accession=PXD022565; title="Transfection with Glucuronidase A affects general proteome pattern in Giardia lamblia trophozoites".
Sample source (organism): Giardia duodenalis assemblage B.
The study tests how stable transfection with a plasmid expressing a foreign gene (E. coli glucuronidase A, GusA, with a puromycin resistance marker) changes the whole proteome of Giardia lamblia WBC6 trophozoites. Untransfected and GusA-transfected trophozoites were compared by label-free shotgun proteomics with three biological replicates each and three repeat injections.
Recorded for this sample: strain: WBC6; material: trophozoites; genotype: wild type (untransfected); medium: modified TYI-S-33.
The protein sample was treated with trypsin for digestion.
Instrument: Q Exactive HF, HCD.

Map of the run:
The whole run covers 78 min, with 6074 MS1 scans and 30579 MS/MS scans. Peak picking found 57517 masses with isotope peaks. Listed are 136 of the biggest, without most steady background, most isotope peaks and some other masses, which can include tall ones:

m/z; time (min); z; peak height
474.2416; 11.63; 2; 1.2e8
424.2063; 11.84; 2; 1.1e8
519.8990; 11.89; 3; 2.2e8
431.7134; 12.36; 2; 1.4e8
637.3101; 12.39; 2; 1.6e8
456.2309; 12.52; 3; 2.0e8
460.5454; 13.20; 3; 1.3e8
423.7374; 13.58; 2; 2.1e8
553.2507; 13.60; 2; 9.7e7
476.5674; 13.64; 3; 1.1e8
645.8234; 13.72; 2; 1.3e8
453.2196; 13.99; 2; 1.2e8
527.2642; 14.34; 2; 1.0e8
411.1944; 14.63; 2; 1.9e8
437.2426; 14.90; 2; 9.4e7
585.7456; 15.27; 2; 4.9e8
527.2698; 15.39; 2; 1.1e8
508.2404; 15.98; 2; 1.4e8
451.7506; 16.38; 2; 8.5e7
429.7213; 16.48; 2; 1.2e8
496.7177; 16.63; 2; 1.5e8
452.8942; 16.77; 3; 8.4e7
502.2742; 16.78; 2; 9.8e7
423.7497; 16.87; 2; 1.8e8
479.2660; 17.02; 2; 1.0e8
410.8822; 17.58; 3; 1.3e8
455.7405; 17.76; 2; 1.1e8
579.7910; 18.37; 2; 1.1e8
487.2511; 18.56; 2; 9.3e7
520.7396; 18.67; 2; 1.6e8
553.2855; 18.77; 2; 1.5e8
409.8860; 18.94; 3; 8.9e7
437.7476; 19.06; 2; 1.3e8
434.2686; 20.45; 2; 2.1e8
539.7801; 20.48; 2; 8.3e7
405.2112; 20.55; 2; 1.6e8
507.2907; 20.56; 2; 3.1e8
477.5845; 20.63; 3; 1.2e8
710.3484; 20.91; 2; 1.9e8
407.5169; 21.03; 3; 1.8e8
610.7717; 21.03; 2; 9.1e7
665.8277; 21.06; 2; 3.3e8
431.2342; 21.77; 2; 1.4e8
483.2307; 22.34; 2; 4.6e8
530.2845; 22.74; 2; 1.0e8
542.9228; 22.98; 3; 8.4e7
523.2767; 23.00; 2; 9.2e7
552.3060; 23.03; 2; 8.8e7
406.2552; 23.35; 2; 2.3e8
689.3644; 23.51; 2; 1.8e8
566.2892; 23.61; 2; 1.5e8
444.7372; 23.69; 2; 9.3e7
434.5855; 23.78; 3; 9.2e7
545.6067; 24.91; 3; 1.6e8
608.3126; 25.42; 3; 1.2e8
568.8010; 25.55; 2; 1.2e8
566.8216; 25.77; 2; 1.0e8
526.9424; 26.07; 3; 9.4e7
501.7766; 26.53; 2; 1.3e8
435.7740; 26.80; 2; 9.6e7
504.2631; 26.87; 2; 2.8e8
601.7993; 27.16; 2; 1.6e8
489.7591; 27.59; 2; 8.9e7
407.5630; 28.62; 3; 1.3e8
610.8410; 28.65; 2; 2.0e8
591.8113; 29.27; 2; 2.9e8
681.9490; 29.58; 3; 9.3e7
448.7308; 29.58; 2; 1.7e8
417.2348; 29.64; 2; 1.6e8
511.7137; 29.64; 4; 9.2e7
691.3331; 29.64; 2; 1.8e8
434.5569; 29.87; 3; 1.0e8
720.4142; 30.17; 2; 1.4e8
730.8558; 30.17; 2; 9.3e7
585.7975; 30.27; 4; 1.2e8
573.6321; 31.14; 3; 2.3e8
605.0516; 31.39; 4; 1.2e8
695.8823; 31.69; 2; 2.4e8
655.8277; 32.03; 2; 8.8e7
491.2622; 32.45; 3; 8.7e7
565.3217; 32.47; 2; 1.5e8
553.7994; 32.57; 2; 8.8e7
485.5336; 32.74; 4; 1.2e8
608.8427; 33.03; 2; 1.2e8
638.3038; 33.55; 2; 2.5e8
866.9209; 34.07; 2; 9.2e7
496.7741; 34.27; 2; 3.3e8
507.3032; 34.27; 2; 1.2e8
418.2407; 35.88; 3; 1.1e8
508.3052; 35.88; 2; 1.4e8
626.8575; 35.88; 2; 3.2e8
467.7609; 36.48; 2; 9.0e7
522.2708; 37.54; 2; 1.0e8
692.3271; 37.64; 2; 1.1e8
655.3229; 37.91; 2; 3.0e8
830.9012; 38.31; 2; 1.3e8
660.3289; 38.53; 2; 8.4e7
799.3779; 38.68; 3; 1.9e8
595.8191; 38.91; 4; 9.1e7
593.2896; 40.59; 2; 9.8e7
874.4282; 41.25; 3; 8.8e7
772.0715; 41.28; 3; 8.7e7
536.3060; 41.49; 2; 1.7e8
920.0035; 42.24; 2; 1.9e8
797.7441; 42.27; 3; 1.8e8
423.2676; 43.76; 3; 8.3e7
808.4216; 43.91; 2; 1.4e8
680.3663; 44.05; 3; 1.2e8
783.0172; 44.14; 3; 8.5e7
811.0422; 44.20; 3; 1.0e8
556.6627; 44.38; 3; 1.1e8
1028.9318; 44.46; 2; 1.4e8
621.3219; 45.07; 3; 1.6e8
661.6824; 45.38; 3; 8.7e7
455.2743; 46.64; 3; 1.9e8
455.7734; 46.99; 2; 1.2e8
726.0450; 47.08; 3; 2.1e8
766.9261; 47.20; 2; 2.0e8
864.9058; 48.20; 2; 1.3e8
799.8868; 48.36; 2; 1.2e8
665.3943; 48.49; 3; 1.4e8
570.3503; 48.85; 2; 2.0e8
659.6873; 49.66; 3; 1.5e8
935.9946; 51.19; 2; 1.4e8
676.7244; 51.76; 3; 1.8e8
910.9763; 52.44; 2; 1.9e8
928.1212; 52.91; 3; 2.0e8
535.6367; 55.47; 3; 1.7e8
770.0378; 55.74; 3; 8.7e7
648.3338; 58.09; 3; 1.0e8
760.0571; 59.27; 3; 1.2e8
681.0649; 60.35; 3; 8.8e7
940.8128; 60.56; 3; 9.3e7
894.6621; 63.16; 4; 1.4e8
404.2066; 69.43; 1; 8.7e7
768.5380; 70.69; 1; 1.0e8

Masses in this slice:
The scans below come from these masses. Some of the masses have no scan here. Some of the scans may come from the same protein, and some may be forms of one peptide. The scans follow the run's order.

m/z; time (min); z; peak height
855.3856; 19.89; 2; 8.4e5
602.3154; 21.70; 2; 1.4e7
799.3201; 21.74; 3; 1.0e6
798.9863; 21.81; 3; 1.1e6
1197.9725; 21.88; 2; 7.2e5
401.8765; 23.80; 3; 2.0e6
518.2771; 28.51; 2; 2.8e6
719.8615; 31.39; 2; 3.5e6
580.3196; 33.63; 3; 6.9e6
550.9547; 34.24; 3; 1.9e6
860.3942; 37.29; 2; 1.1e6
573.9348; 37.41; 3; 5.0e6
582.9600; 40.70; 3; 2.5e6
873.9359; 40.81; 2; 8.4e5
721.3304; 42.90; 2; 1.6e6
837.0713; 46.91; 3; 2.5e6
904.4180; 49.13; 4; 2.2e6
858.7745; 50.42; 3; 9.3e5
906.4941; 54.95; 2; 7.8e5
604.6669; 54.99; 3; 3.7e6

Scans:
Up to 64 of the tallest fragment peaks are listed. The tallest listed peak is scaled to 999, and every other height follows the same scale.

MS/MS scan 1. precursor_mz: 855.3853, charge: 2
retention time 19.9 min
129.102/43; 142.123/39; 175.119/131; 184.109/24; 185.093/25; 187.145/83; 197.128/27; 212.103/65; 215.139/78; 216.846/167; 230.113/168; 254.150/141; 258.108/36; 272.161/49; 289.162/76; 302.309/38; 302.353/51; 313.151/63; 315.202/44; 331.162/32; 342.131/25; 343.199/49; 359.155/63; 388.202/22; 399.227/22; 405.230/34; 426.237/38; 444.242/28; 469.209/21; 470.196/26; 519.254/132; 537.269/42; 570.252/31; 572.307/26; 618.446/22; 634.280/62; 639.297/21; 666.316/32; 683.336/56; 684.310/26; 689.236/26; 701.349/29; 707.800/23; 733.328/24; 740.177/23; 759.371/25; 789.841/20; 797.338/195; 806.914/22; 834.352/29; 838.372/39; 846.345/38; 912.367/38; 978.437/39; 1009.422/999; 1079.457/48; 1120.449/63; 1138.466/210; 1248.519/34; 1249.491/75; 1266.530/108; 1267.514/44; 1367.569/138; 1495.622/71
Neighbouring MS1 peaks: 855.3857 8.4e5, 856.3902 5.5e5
What each peak is:
- y1, 175.12
- y2, 289.16
- y4, 519.25
- y5, 634.28
- y6, 797.34
- y7, 912.37
- y8, 1009.42
- y9, 1138.47
- y10, 1266.53
- y11, 1367.57
- y13, 1495.62
- b2, 215.14
- b3, 272.16
- b4, 343.20
- b5, 444.24
- b6, 572.31
- b7, 701.35
- y9-18, 1120.45
- y10-18, 1248.52
- y10-17, 1249.49
- y14-18(2+), 789.84
- b2-18, 197.13
- b3-18, 254.15
- b5-18, 426.24
- b7-18, 683.34
- a2, 187.15
- a4, 315.20
- int. TQ-18, 212.10
- int. TQ, 230.11
- int. QE, 258.11
- int. TGAT, 331.16
- int. EPD, 342.13
- int. TQE, 359.16
Best hit: LTGATQEPDYDTENR
Match probability: 99%

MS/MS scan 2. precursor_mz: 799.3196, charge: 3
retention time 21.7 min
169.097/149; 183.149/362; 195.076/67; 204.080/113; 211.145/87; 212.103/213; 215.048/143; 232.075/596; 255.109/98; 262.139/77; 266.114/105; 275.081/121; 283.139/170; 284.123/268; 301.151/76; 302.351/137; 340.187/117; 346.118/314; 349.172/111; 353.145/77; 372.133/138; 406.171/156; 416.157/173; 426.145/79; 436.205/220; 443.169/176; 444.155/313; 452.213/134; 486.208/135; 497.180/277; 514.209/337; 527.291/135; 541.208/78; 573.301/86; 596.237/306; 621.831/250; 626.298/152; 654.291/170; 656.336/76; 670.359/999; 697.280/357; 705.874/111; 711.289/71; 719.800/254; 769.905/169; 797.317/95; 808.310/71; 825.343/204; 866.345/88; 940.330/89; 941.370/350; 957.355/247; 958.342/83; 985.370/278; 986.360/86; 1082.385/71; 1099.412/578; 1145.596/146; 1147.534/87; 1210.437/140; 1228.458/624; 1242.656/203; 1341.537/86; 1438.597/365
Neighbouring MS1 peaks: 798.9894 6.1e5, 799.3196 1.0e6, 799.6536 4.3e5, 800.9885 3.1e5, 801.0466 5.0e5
What each peak is:
- y2, 262.14
- y3, 349.17
- y4, 436.21
- y5, 596.24
- y6, 697.28
- y7, 825.34
- y8, 985.37
- y9, 1099.41
- y10, 1228.46
- y11, 1341.54
- y12, 1438.60
- y12(2+), 719.80
- y16(2+), 941.37
- b2, 232.08
- b3, 346.12
- b4, 443.17
- b5, 514.21
- b8, 797.32
- b9, 957.36
- y7-17, 808.31
- y9-17, 1082.39
- y9-18(2+), 541.21
- y10-18, 1210.44
- y12-17(2+), 711.29
- b4-17, 426.15
- b5-17, 497.18
- b9-17, 940.33
- a2, 204.08
- int. PA, 169.10
- int. PI-28, 183.15
- int. PI, 211.15
- int. NP, 212.10
- int. C[+57.0215]N, 275.08
- int. NPA, 283.14
- int. PAD, 284.12
- int. PIE, 340.19
- int. C[+57.0215]NP, 372.13
- int. PADC[+57.0215], 444.16
- int. PAPAD, 452.21
- int. PADC[+57.0215]PI, 654.29
Best hit: AC[+57.0215]NPAPADC[+57.0215]PIENC[+57.0215]QTC[+57.0215]SSDK picked at isotope +1
Match probability: 99%

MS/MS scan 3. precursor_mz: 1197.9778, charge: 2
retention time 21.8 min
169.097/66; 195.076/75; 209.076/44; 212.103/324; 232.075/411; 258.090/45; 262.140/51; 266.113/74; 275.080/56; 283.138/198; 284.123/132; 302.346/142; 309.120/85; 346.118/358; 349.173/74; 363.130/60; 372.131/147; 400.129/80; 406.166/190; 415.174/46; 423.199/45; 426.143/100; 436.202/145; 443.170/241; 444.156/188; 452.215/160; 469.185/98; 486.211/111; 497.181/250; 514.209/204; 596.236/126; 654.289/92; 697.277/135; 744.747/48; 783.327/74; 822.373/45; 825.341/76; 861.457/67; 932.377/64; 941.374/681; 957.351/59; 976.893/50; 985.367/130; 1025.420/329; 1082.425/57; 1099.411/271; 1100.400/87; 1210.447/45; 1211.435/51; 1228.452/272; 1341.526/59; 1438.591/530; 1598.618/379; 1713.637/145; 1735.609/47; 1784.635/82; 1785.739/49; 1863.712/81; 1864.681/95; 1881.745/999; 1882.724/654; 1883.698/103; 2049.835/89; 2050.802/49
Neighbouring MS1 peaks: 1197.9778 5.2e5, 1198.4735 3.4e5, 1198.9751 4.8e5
What each peak is:
- y2, 262.14
- y3, 349.17
- y4, 436.20
- y5, 596.24
- y6, 697.28
- y7, 825.34
- y8, 985.37
- y9, 1099.41
- y10, 1228.45
- y11, 1341.53
- y12, 1438.59
- y13, 1598.62
- y14, 1713.64
- y16, 1881.75
- y16(2+), 941.37
- y17(2+), 976.89
- y18, 2049.84
- y18(2+), 1025.42
- y19(2+), 1082.43
- b2, 232.08
- b3, 346.12
- b4, 443.17
- b5, 514.21
- b9, 957.35
- y10-18, 1210.45
- y10-17, 1211.44
- y16-18, 1863.71
- y16-17, 1864.68
- y16-18(2+), 932.38
- b4-17, 426.14
- b5-17, 497.18
- a4, 415.17
- a5, 486.21
- int. PA, 169.10
- int. NP, 212.10
- int. C[+57.0215]P, 258.09
- int. C[+57.0215]N, 275.08
- int. NPA, 283.14
- int. PAD, 284.12
- int. C[+57.0215]NP, 372.13
- int. PADC[+57.0215], 444.16
- int. PAPAD, 452.22
- int. PADC[+57.0215]PI, 654.29
Best hit: AC[+57.0215]NPAPADC[+57.0215]PIENC[+57.0215]QTC[+57.0215]SSDK
Match probability: 99%

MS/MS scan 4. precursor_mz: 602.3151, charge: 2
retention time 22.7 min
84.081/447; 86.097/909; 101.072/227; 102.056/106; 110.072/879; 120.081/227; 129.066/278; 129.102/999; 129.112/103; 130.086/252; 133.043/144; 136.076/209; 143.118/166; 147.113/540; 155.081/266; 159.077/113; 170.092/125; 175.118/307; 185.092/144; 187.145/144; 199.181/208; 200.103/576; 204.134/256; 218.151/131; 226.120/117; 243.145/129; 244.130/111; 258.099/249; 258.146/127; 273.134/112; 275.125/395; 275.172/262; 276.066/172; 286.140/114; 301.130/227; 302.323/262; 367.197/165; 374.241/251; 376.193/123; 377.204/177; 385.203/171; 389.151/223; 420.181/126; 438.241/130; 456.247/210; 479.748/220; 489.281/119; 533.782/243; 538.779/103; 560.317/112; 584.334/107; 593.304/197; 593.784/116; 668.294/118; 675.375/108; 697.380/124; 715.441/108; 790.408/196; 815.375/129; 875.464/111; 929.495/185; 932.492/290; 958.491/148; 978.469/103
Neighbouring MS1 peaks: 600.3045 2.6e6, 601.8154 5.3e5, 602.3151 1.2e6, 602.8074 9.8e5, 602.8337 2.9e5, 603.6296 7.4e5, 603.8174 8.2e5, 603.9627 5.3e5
What each peak is:
- y1, 147.11
- y2, 204.13
- y3, 275.17
- y4, 374.24
- y7, 715.44
- y8, 875.46
- y8(2+), 438.24
- y9, 932.49
- b2, 129.07
- b3, 200.10
- y1-18, 129.10
- y1-17, 130.09
- y3-17, 258.15
- a2, 101.07
- precursor-17(2+), 593.30
- int. C[+57.0215]EV, 389.15
- imm(K-17), 84.08
- imm(L/I), 86.10
- imm(E), 102.06
- imm(C(cam)), 133.04
Best hit: AGAAGC[+57.0215]EVIVAGK picked at isotope +1
Match probability: 90%
Lower-ranked matches: HHYYLLTEK (10%)
The fragments do not clearly separate these candidates.
From: 40S ribosomal protein S3 (QR46_4390, A0A132NNJ7)

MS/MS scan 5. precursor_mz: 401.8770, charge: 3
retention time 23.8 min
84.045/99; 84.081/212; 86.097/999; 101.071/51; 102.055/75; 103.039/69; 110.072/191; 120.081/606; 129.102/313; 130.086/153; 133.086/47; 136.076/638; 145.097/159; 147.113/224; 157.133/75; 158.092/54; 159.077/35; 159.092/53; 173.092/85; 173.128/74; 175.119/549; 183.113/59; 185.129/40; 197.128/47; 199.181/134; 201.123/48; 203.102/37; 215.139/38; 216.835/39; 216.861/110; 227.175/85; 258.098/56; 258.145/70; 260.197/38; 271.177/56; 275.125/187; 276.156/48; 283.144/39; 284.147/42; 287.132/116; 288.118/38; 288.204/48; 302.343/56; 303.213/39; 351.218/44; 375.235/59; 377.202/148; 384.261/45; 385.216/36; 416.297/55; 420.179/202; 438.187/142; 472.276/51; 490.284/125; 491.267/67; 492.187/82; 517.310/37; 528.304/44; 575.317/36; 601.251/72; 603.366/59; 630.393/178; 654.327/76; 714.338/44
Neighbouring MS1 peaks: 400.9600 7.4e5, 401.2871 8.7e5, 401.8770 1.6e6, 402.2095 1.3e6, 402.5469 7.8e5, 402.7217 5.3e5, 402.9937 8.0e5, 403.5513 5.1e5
What each peak is:
- y1, 147.11
- y2, 276.16
- y3, 377.20
- y4, 490.28
- y5, 603.37
- b2, 275.13
- b3, 438.19
- b4, 601.25
- b5, 714.34
- y1-18, 129.10
- y1-17, 130.09
- y2-18, 258.15
- y4-18, 472.28
- b3-18, 420.18
- int. LT-18, 197.13
- int. LL-28, 199.18
- int. LT, 215.14
- int. LL, 227.18
- imm(E-18), 84.05
- imm(K-17), 84.08
- imm(L/I), 86.10
- imm(E), 102.06
- imm(H), 110.07
- imm(Y), 136.08
Best hit: HHYYLLTEK
Match probability: 99%
From: Ribosomal protein S10B/ putative plectin/S10 domain protein (QR46_0458, A0A132NZI4)

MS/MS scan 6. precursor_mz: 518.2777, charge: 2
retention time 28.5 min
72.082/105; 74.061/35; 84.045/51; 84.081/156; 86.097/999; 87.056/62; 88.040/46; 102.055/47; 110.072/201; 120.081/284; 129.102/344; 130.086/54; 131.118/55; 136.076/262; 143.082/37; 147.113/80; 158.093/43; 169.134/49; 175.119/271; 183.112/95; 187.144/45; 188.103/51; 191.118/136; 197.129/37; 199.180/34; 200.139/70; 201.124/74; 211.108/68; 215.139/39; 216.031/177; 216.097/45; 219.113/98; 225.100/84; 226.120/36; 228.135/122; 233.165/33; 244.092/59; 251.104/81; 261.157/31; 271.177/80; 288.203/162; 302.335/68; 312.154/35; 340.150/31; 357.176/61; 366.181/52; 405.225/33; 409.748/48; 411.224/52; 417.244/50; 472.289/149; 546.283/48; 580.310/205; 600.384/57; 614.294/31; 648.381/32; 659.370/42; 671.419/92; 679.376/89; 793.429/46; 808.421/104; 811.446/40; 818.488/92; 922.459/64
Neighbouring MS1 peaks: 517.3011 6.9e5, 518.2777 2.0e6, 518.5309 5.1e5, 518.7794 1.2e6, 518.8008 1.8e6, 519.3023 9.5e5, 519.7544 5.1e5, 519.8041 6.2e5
What each peak is:
- y1, 175.12
- y2, 288.20
- y3, 417.24
- y4, 580.31
- y5, 679.38
- y6, 808.42
- y7, 922.46
- b2, 228.14
- b3, 357.18
- y1-17, 158.09
- y2-17, 271.18
- b2-17, 211.11
- b3-17, 340.15
- a2, 200.14
- int. NE-28, 216.10
- int. NE, 244.09
- imm(V), 72.08
- imm(E-18), 84.05
- imm(L/I), 86.10
- imm(N), 87.06
- imm(E), 102.06
- imm(Y), 136.08
Best hit: LNEVYELR
Match probability: 99%
From: Spindle pole protein/ putative / Chromosome segregation protein SMC (QR46_3059, A0A132NS63)

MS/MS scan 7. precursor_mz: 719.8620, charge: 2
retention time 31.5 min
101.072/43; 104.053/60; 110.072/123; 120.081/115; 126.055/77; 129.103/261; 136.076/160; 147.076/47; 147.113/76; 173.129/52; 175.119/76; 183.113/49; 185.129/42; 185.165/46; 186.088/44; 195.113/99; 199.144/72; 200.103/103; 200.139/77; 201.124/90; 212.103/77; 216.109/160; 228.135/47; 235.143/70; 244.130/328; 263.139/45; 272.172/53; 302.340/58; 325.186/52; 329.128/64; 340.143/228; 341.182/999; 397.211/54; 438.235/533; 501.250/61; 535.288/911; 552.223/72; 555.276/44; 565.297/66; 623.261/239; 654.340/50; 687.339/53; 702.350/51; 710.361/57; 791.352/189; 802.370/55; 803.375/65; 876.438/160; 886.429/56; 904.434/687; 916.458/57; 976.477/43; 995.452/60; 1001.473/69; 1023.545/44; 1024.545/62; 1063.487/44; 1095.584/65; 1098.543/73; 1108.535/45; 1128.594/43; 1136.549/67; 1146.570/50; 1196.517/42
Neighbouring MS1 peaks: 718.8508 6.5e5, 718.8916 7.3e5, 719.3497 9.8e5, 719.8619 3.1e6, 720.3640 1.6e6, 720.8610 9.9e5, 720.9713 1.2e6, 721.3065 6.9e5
What each peak is:
- y1, 147.08
- y2, 244.13
- y3, 341.18
- y4, 438.24
- y5, 535.29
- b3, 340.14
- b5, 552.22
- b6, 623.26
- b8, 791.35
- b9, 904.43
- b10(2+), 501.25
- b11, 1098.54
- b9-18, 886.43
- a9, 876.44
- int. AL, 185.13
- int. PP, 195.11
- int. PDAPAL, 565.30
- imm(Q), 101.07
- imm(M), 104.05
- imm(H), 110.07
Best hit: AMHPDAPALPPPPQ
Match probability: 99%

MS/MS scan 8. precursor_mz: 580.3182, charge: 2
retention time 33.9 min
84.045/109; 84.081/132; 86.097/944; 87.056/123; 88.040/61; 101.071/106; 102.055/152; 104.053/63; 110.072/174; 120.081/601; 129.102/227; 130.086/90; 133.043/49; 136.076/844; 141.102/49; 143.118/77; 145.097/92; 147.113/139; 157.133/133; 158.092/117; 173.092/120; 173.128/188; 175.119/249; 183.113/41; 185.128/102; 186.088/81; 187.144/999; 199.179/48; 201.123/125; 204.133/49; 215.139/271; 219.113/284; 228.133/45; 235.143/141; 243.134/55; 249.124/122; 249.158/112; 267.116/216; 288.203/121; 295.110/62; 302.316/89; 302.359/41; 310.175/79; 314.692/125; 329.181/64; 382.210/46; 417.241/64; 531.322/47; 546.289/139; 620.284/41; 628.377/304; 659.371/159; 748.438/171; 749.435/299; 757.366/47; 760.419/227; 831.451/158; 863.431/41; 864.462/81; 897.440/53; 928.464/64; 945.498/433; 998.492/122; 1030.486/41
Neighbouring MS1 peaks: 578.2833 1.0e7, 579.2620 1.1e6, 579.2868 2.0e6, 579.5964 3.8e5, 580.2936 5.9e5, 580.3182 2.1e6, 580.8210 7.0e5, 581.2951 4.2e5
What each peak is:
- y1, 175.12
- y2, 288.20
- y3, 417.24
- y4, 546.29
- y5, 659.37
- y6, 760.42
- y7, 831.45
- y8, 945.50
- b2, 215.14
- b3, 329.18
- y1-17, 158.09
- y8-17, 928.46
- b4-18, 382.21
- a2, 187.14
- imm(E-18), 84.05
- imm(L/I), 86.10
- imm(N), 87.06
- imm(E), 102.06
Best hit: TLNATIEELR
Match probability: 99%

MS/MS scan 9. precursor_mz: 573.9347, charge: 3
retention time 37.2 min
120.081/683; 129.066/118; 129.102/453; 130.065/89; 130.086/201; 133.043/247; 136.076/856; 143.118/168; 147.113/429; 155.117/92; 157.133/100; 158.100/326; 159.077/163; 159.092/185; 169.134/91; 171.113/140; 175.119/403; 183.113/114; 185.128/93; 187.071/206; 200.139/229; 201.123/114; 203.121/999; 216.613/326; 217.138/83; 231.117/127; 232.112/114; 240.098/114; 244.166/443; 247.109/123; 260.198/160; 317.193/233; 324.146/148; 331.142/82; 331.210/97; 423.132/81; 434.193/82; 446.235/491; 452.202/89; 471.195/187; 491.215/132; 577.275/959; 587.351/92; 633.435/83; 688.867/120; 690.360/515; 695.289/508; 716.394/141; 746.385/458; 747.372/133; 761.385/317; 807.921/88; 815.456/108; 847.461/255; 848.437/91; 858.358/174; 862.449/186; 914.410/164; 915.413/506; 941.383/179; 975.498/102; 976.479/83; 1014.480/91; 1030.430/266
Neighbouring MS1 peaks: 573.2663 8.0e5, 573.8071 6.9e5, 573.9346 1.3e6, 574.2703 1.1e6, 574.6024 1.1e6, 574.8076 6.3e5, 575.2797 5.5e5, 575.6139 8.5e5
What each peak is:
- y1, 175.12
- y3, 317.19
- y4, 446.24
- y5, 577.28
- y6, 690.36
- y8, 862.45
- b2, 324.15
- b3, 452.20
- b6, 695.29
- b7, 858.36
- b9, 1030.43
- b3-18, 434.19
- b4-18, 491.22
- b8-18, 941.38
- b8-18(2+), 471.20
- imm(Y), 136.08
- imm(W), 159.09
Best hit: HWQGGEYTALMEAAR
Match probability: 99%

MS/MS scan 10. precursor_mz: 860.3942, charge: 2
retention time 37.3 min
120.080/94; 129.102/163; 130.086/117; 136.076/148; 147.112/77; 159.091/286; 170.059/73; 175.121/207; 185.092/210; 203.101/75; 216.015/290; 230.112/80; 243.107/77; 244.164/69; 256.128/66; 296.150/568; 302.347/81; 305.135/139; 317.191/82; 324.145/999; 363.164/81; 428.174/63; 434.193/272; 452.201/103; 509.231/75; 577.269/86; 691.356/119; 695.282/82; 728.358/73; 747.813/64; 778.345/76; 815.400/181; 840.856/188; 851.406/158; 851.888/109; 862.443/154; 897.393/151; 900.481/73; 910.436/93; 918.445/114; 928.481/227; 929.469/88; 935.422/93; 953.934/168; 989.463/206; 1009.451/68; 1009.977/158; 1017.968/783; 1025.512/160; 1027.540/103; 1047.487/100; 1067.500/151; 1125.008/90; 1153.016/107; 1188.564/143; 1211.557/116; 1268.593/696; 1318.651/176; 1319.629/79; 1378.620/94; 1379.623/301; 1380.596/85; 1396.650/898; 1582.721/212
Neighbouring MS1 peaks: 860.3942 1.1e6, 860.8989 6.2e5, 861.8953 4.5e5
The same neutral mass as scan 9, in a different charge state and at about the same time. The peaks in common include scan 9's b2, b3, b6, y1, y3, y5 and y8.
What each peak is:
- y1, 175.12
- y3, 317.19
- y5, 577.27
- y8, 862.44
- y9, 1025.51
- y11, 1211.56
- y12, 1268.59
- y13, 1396.65
- y14, 1582.72
- b2, 324.15
- b3, 452.20
- b4, 509.23
- b6, 695.28
- y13-18, 1378.62
- y13-17, 1379.62
- b3-18, 434.19
- a2, 296.15
- precursor-18(2+), 851.41
- precursor-17(2+), 851.89
- int. QGG, 243.11
- imm(Y), 136.08
- imm(W), 159.09
Best hit: HWQGGEYTALMEAAR
Match probability: 90%

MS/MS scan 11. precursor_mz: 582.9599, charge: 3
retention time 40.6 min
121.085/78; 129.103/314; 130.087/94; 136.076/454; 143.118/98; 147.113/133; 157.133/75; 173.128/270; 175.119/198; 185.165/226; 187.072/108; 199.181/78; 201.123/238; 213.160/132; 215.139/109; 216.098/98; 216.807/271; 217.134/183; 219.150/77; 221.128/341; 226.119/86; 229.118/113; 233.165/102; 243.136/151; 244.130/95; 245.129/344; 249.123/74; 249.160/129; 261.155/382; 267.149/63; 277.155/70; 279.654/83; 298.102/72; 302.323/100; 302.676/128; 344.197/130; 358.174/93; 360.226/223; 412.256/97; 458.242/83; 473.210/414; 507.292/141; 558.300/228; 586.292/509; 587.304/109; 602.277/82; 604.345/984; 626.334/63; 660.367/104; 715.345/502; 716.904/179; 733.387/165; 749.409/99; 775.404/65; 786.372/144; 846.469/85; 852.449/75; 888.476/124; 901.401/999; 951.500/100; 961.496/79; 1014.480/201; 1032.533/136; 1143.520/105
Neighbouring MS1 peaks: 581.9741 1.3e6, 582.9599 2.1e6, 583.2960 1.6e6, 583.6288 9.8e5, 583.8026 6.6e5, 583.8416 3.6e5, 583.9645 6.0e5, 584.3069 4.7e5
What each peak is:
- y1, 147.11
- y2, 261.16
- y3, 360.23
- y4, 507.29
- y5, 604.35
- y5(2+), 302.68
- y6, 733.39
- y7, 846.47
- y8, 961.50
- y9, 1032.53
- b4, 473.21
- b5, 586.29
- b6(2+), 358.17
- b7, 786.37
- b8, 901.40
- b9, 1014.48
- b10, 1143.52
- y1-18, 129.10
- y1-17, 130.09
- y2-17, 244.13
- a5, 558.30
- int. AD, 187.07
- int. DL-28, 201.12
- int. IE-28, 215.14
- int. PF-28, 217.13
- int. DL, 229.12
- int. IE, 243.14
- int. PF, 245.13
- int. PFV, 344.20
- int. PFVN, 458.24
Best hit: DRSNIEADLEPFVNK
Match probability: 99%

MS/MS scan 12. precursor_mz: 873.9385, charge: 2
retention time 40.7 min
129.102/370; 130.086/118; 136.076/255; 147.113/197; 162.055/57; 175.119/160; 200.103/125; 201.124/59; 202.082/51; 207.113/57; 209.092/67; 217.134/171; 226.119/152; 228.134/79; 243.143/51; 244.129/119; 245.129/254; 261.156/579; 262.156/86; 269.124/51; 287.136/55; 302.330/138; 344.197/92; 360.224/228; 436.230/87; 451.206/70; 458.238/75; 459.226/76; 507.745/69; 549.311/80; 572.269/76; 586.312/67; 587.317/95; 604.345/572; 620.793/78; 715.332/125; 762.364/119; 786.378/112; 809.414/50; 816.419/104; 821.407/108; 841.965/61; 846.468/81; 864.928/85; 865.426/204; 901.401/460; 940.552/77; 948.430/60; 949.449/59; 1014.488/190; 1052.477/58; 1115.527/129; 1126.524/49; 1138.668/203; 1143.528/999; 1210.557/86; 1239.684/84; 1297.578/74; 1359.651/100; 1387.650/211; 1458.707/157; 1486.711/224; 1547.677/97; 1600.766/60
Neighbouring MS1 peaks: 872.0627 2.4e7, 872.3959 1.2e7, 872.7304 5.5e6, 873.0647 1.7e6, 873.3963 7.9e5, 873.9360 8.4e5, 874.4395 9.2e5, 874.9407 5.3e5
Same neutral mass as scan 11, at another charge and at about the same time. Shared peaks include that scan's b8, b9, b10, y1, y2, y3, y5 and y7.
What each peak is:
- y1, 147.11
- y2, 261.16
- y3, 360.22
- y5, 604.35
- y7, 846.47
- y14(2+), 816.42
- b6, 715.33
- b7, 786.38
- b8, 901.40
- b8(2+), 451.21
- b9, 1014.49
- b9(2+), 507.75
- b10, 1143.53
- b10(2+), 572.27
- b11(2+), 620.79
- b12, 1387.65
- b13, 1486.71
- b14, 1600.77
- y1-18, 129.10
- y1-17, 130.09
- y2-18, 243.14
- y2-17, 244.13
- y5-17, 587.32
- y13-17, 1458.71
- a10, 1115.53
- a12, 1359.65
- precursor-18(2+), 864.93
- precursor-17(2+), 865.43
- int. SN, 202.08
- int. PF-28, 217.13
- int. NI, 228.13
- int. PF, 245.13
- int. PFV, 344.20
- int. PFVN, 458.24
Best hit: DRSNIEADLEPFVNK
Match probability: 99%

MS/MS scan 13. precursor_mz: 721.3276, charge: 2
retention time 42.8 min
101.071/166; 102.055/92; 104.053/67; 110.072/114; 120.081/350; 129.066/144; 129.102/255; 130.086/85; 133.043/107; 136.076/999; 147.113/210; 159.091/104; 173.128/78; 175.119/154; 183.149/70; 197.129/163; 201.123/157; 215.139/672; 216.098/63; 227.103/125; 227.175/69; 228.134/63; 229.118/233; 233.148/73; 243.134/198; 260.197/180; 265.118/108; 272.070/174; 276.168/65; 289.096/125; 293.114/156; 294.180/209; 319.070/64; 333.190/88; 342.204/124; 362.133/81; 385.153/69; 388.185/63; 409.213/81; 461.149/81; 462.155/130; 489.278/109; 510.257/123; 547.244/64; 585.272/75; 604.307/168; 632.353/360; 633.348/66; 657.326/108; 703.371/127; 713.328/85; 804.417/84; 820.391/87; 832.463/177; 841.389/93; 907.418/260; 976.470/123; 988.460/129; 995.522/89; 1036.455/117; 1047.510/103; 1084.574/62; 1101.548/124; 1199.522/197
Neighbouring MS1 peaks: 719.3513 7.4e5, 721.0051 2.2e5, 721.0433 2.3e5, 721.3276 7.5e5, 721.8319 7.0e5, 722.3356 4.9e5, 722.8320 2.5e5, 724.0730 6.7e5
What each peak is:
- y1, 147.11
- y2, 294.18
- y3, 409.21
- y4, 510.26
- y5, 657.33
- y6, 820.39
- y7, 907.42
- y8, 1036.46
- y9, 1199.52
- b2, 243.13
- y1-18, 129.10
- y1-17, 130.09
- y2-18, 276.17
- b3-18, 388.19
- a1, 102.06
- a2, 215.14
- int. YE-28, 265.12
- int. YE, 293.11
- imm(F), 120.08
- imm(Y), 136.08
Best hit: EIYESYFTDFK
Match probability: 99%

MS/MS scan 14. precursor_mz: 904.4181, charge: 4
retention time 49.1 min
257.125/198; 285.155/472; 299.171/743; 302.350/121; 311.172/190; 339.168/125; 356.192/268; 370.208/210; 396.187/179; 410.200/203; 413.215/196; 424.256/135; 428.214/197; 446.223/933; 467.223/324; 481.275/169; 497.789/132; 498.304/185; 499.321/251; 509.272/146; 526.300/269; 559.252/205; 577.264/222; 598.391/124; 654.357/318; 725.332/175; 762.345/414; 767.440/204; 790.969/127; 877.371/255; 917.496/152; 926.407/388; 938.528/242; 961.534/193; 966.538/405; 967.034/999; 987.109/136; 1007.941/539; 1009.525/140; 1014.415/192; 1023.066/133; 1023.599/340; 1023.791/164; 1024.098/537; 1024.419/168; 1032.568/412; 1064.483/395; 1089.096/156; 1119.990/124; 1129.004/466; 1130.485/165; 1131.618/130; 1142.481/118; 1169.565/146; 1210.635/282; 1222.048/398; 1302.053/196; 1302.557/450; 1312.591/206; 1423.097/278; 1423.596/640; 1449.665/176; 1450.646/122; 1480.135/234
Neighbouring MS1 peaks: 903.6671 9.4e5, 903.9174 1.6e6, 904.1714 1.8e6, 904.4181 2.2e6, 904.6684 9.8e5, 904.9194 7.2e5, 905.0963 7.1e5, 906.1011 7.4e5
What each peak is: no ion series assigned
Best hit: not identified

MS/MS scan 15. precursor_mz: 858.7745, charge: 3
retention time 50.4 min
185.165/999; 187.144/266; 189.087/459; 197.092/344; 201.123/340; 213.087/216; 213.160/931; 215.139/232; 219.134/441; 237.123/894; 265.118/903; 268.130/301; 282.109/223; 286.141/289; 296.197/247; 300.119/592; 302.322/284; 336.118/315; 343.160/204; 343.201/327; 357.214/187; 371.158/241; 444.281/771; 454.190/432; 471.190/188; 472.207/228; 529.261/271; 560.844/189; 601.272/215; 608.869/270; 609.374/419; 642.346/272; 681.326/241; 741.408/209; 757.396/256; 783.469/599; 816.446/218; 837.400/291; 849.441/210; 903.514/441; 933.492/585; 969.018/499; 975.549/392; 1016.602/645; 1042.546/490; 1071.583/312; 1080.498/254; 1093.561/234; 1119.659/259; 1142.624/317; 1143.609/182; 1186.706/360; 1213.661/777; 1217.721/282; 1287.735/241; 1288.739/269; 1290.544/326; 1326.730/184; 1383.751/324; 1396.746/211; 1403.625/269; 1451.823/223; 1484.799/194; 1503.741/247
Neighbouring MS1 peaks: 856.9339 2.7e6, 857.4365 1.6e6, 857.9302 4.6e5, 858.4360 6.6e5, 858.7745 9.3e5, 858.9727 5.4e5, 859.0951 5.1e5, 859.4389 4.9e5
What each peak is:
- y4, 444.28
- y7, 783.47
- y9, 1071.58
- y10, 1142.62
- y11, 1213.66
- y12, 1326.73
- y13, 1383.75
- y14, 1484.80
- y15(2+), 816.45
- y17(2+), 933.49
- y18(2+), 969.02
- y19(2+), 1042.55
- b3-18, 300.12
- b4-18, 371.16
- b5-18, 472.21
- a2, 189.09
Best hit: ESTATFAFSFTGIAAC[+57.0215]KPLEPTVK picked at isotope +1
Match probability: 99%

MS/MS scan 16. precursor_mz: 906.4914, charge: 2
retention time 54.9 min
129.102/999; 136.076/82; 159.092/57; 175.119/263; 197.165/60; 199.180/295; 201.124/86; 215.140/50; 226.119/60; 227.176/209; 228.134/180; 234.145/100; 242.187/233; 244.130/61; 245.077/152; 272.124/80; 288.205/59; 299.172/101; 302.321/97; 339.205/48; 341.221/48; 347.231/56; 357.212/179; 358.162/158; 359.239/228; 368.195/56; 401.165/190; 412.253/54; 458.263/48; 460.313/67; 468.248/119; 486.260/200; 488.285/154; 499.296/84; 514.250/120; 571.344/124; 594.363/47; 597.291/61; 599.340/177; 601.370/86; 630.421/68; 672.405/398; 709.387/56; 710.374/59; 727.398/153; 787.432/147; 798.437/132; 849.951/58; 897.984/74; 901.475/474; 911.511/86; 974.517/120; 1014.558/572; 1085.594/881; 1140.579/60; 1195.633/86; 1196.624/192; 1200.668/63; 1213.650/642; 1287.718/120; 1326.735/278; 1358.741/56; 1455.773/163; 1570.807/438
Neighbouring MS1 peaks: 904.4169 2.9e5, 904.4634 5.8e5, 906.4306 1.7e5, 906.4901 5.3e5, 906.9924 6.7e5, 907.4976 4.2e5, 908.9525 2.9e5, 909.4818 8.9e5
What each peak is:
- y1, 175.12
- y2, 288.21
- y3, 359.24
- y4, 488.29
- y5, 601.37
- y6, 672.41
- y7, 787.43
- y8, 901.48
- y9, 1014.56
- y10, 1085.59
- y11, 1213.65
- y12, 1326.74
- y13, 1455.77
- y14, 1570.81
- y15(2+), 849.95
- b2, 242.19
- b3, 357.21
- b4, 486.26
- b5, 599.34
- b6, 727.40
- b7, 798.44
- b8, 911.51
- b10, 1140.58
- y11-18, 1195.63
- y11-17, 1196.62
- b3-18, 339.21
- b4-18, 468.25
- b6-18, 709.39
- b6-17, 710.37
- a4, 458.26
- a5, 571.34
- precursor-17(2+), 897.98
- int. LN, 228.13
- int. KD, 244.13
- int. DE, 245.08
- int. ALN, 299.17
- int. DEL, 358.16
Best hit: LKDELQALNDALEALR
Match probability: 90%
Looks chimeric with: LILNASILNDDGILLSK, charge 2, m/z 906.53; its peaks: b2 227.18, y2 234.15, y3 347.23, y4 460.31, y6 630.42, y9 974.52, y12 1287.72

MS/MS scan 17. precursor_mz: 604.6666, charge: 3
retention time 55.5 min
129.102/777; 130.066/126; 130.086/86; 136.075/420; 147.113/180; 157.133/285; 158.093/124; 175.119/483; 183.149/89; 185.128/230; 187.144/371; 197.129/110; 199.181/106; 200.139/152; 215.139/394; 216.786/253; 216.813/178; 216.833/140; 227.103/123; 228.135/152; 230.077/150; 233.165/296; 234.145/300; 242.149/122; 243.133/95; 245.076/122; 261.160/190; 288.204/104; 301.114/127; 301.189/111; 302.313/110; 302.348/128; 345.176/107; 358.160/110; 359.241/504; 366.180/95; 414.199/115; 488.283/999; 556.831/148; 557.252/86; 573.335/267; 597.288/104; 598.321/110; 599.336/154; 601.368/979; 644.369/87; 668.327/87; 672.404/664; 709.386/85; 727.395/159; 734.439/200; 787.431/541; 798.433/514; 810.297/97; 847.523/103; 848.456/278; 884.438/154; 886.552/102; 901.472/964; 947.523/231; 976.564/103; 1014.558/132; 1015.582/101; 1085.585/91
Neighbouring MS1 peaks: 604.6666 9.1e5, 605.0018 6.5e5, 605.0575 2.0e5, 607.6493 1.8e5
The same neutral mass as scan 16, in a different charge state. Recurring here: that scan's y3, y4, y5, y6, y7, y8, y9 and y10.
What each peak is:
- y1, 175.12
- y2, 288.20
- y3, 359.24
- y4, 488.28
- y5, 601.37
- y5(2+), 301.19
- y6, 672.40
- y7, 787.43
- y8, 901.47
- y9, 1014.56
- y10, 1085.59
- b5, 599.34
- b6, 727.40
- b7, 798.43
- y1-17, 158.09
- y8-17, 884.44
- y11-18(2+), 598.32
- b6-18, 709.39
- int. AL-28, 157.13
- int. AL, 185.13
- int. LN-28, 200.14
- int. EL-28, 215.14
- int. LN, 228.14
- int. ND, 230.08
- int. LQ, 242.15
- int. EL, 243.13
- int. DE, 245.08
- int. NDA, 301.11
- int. DEL, 358.16
- int. ALND, 414.20
Best hit: LKDELQALNDALEALR
Match probability: 98%

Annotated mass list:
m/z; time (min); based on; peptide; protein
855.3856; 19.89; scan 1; LTGATQEPDYDTENR; -
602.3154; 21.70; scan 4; AGAAGC[+57.0215]EVIVAGK picked at isotope +1; 40S ribosomal protein S3 (A0A132NNJ7)
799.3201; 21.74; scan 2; AC[+57.0215]NPAPADC[+57.0215]PIENC[+57.0215]QTC[+57.0215]SSDK picked at isotope +1; -
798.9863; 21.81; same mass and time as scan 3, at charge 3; AC[+57.0215]NPAPADC[+57.0215]PIENC[+57.0215]QTC[+57.0215]SSDK; -
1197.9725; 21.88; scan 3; AC[+57.0215]NPAPADC[+57.0215]PIENC[+57.0215]QTC[+57.0215]SSDK; -
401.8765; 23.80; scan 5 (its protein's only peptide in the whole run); HHYYLLTEK; Ribosomal protein S10B/ putative plectin/S10 domain protein (A0A132NZI4) (rests on one peptide)
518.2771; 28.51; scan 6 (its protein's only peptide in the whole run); LNEVYELR; Spindle pole protein/ putative / Chromosome segregation protein SMC (A0A132NS63) (rests on one peptide)
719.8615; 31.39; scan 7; AMHPDAPALPPPPQ; -
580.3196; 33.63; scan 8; TLNATIEELR; -
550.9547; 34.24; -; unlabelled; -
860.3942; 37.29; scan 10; HWQGGEYTALMEAAR; -
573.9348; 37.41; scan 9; HWQGGEYTALMEAAR; -
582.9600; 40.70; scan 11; DRSNIEADLEPFVNK; -
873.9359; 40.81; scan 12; DRSNIEADLEPFVNK; -
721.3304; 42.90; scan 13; EIYESYFTDFK; -
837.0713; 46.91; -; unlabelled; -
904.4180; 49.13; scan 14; unlabelled; -
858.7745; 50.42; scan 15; ESTATFAFSFTGIAAC[+57.0215]KPLEPTVK picked at isotope +1; -
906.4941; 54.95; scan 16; LKDELQALNDALEALR; -
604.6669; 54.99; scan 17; LKDELQALNDALEALR; -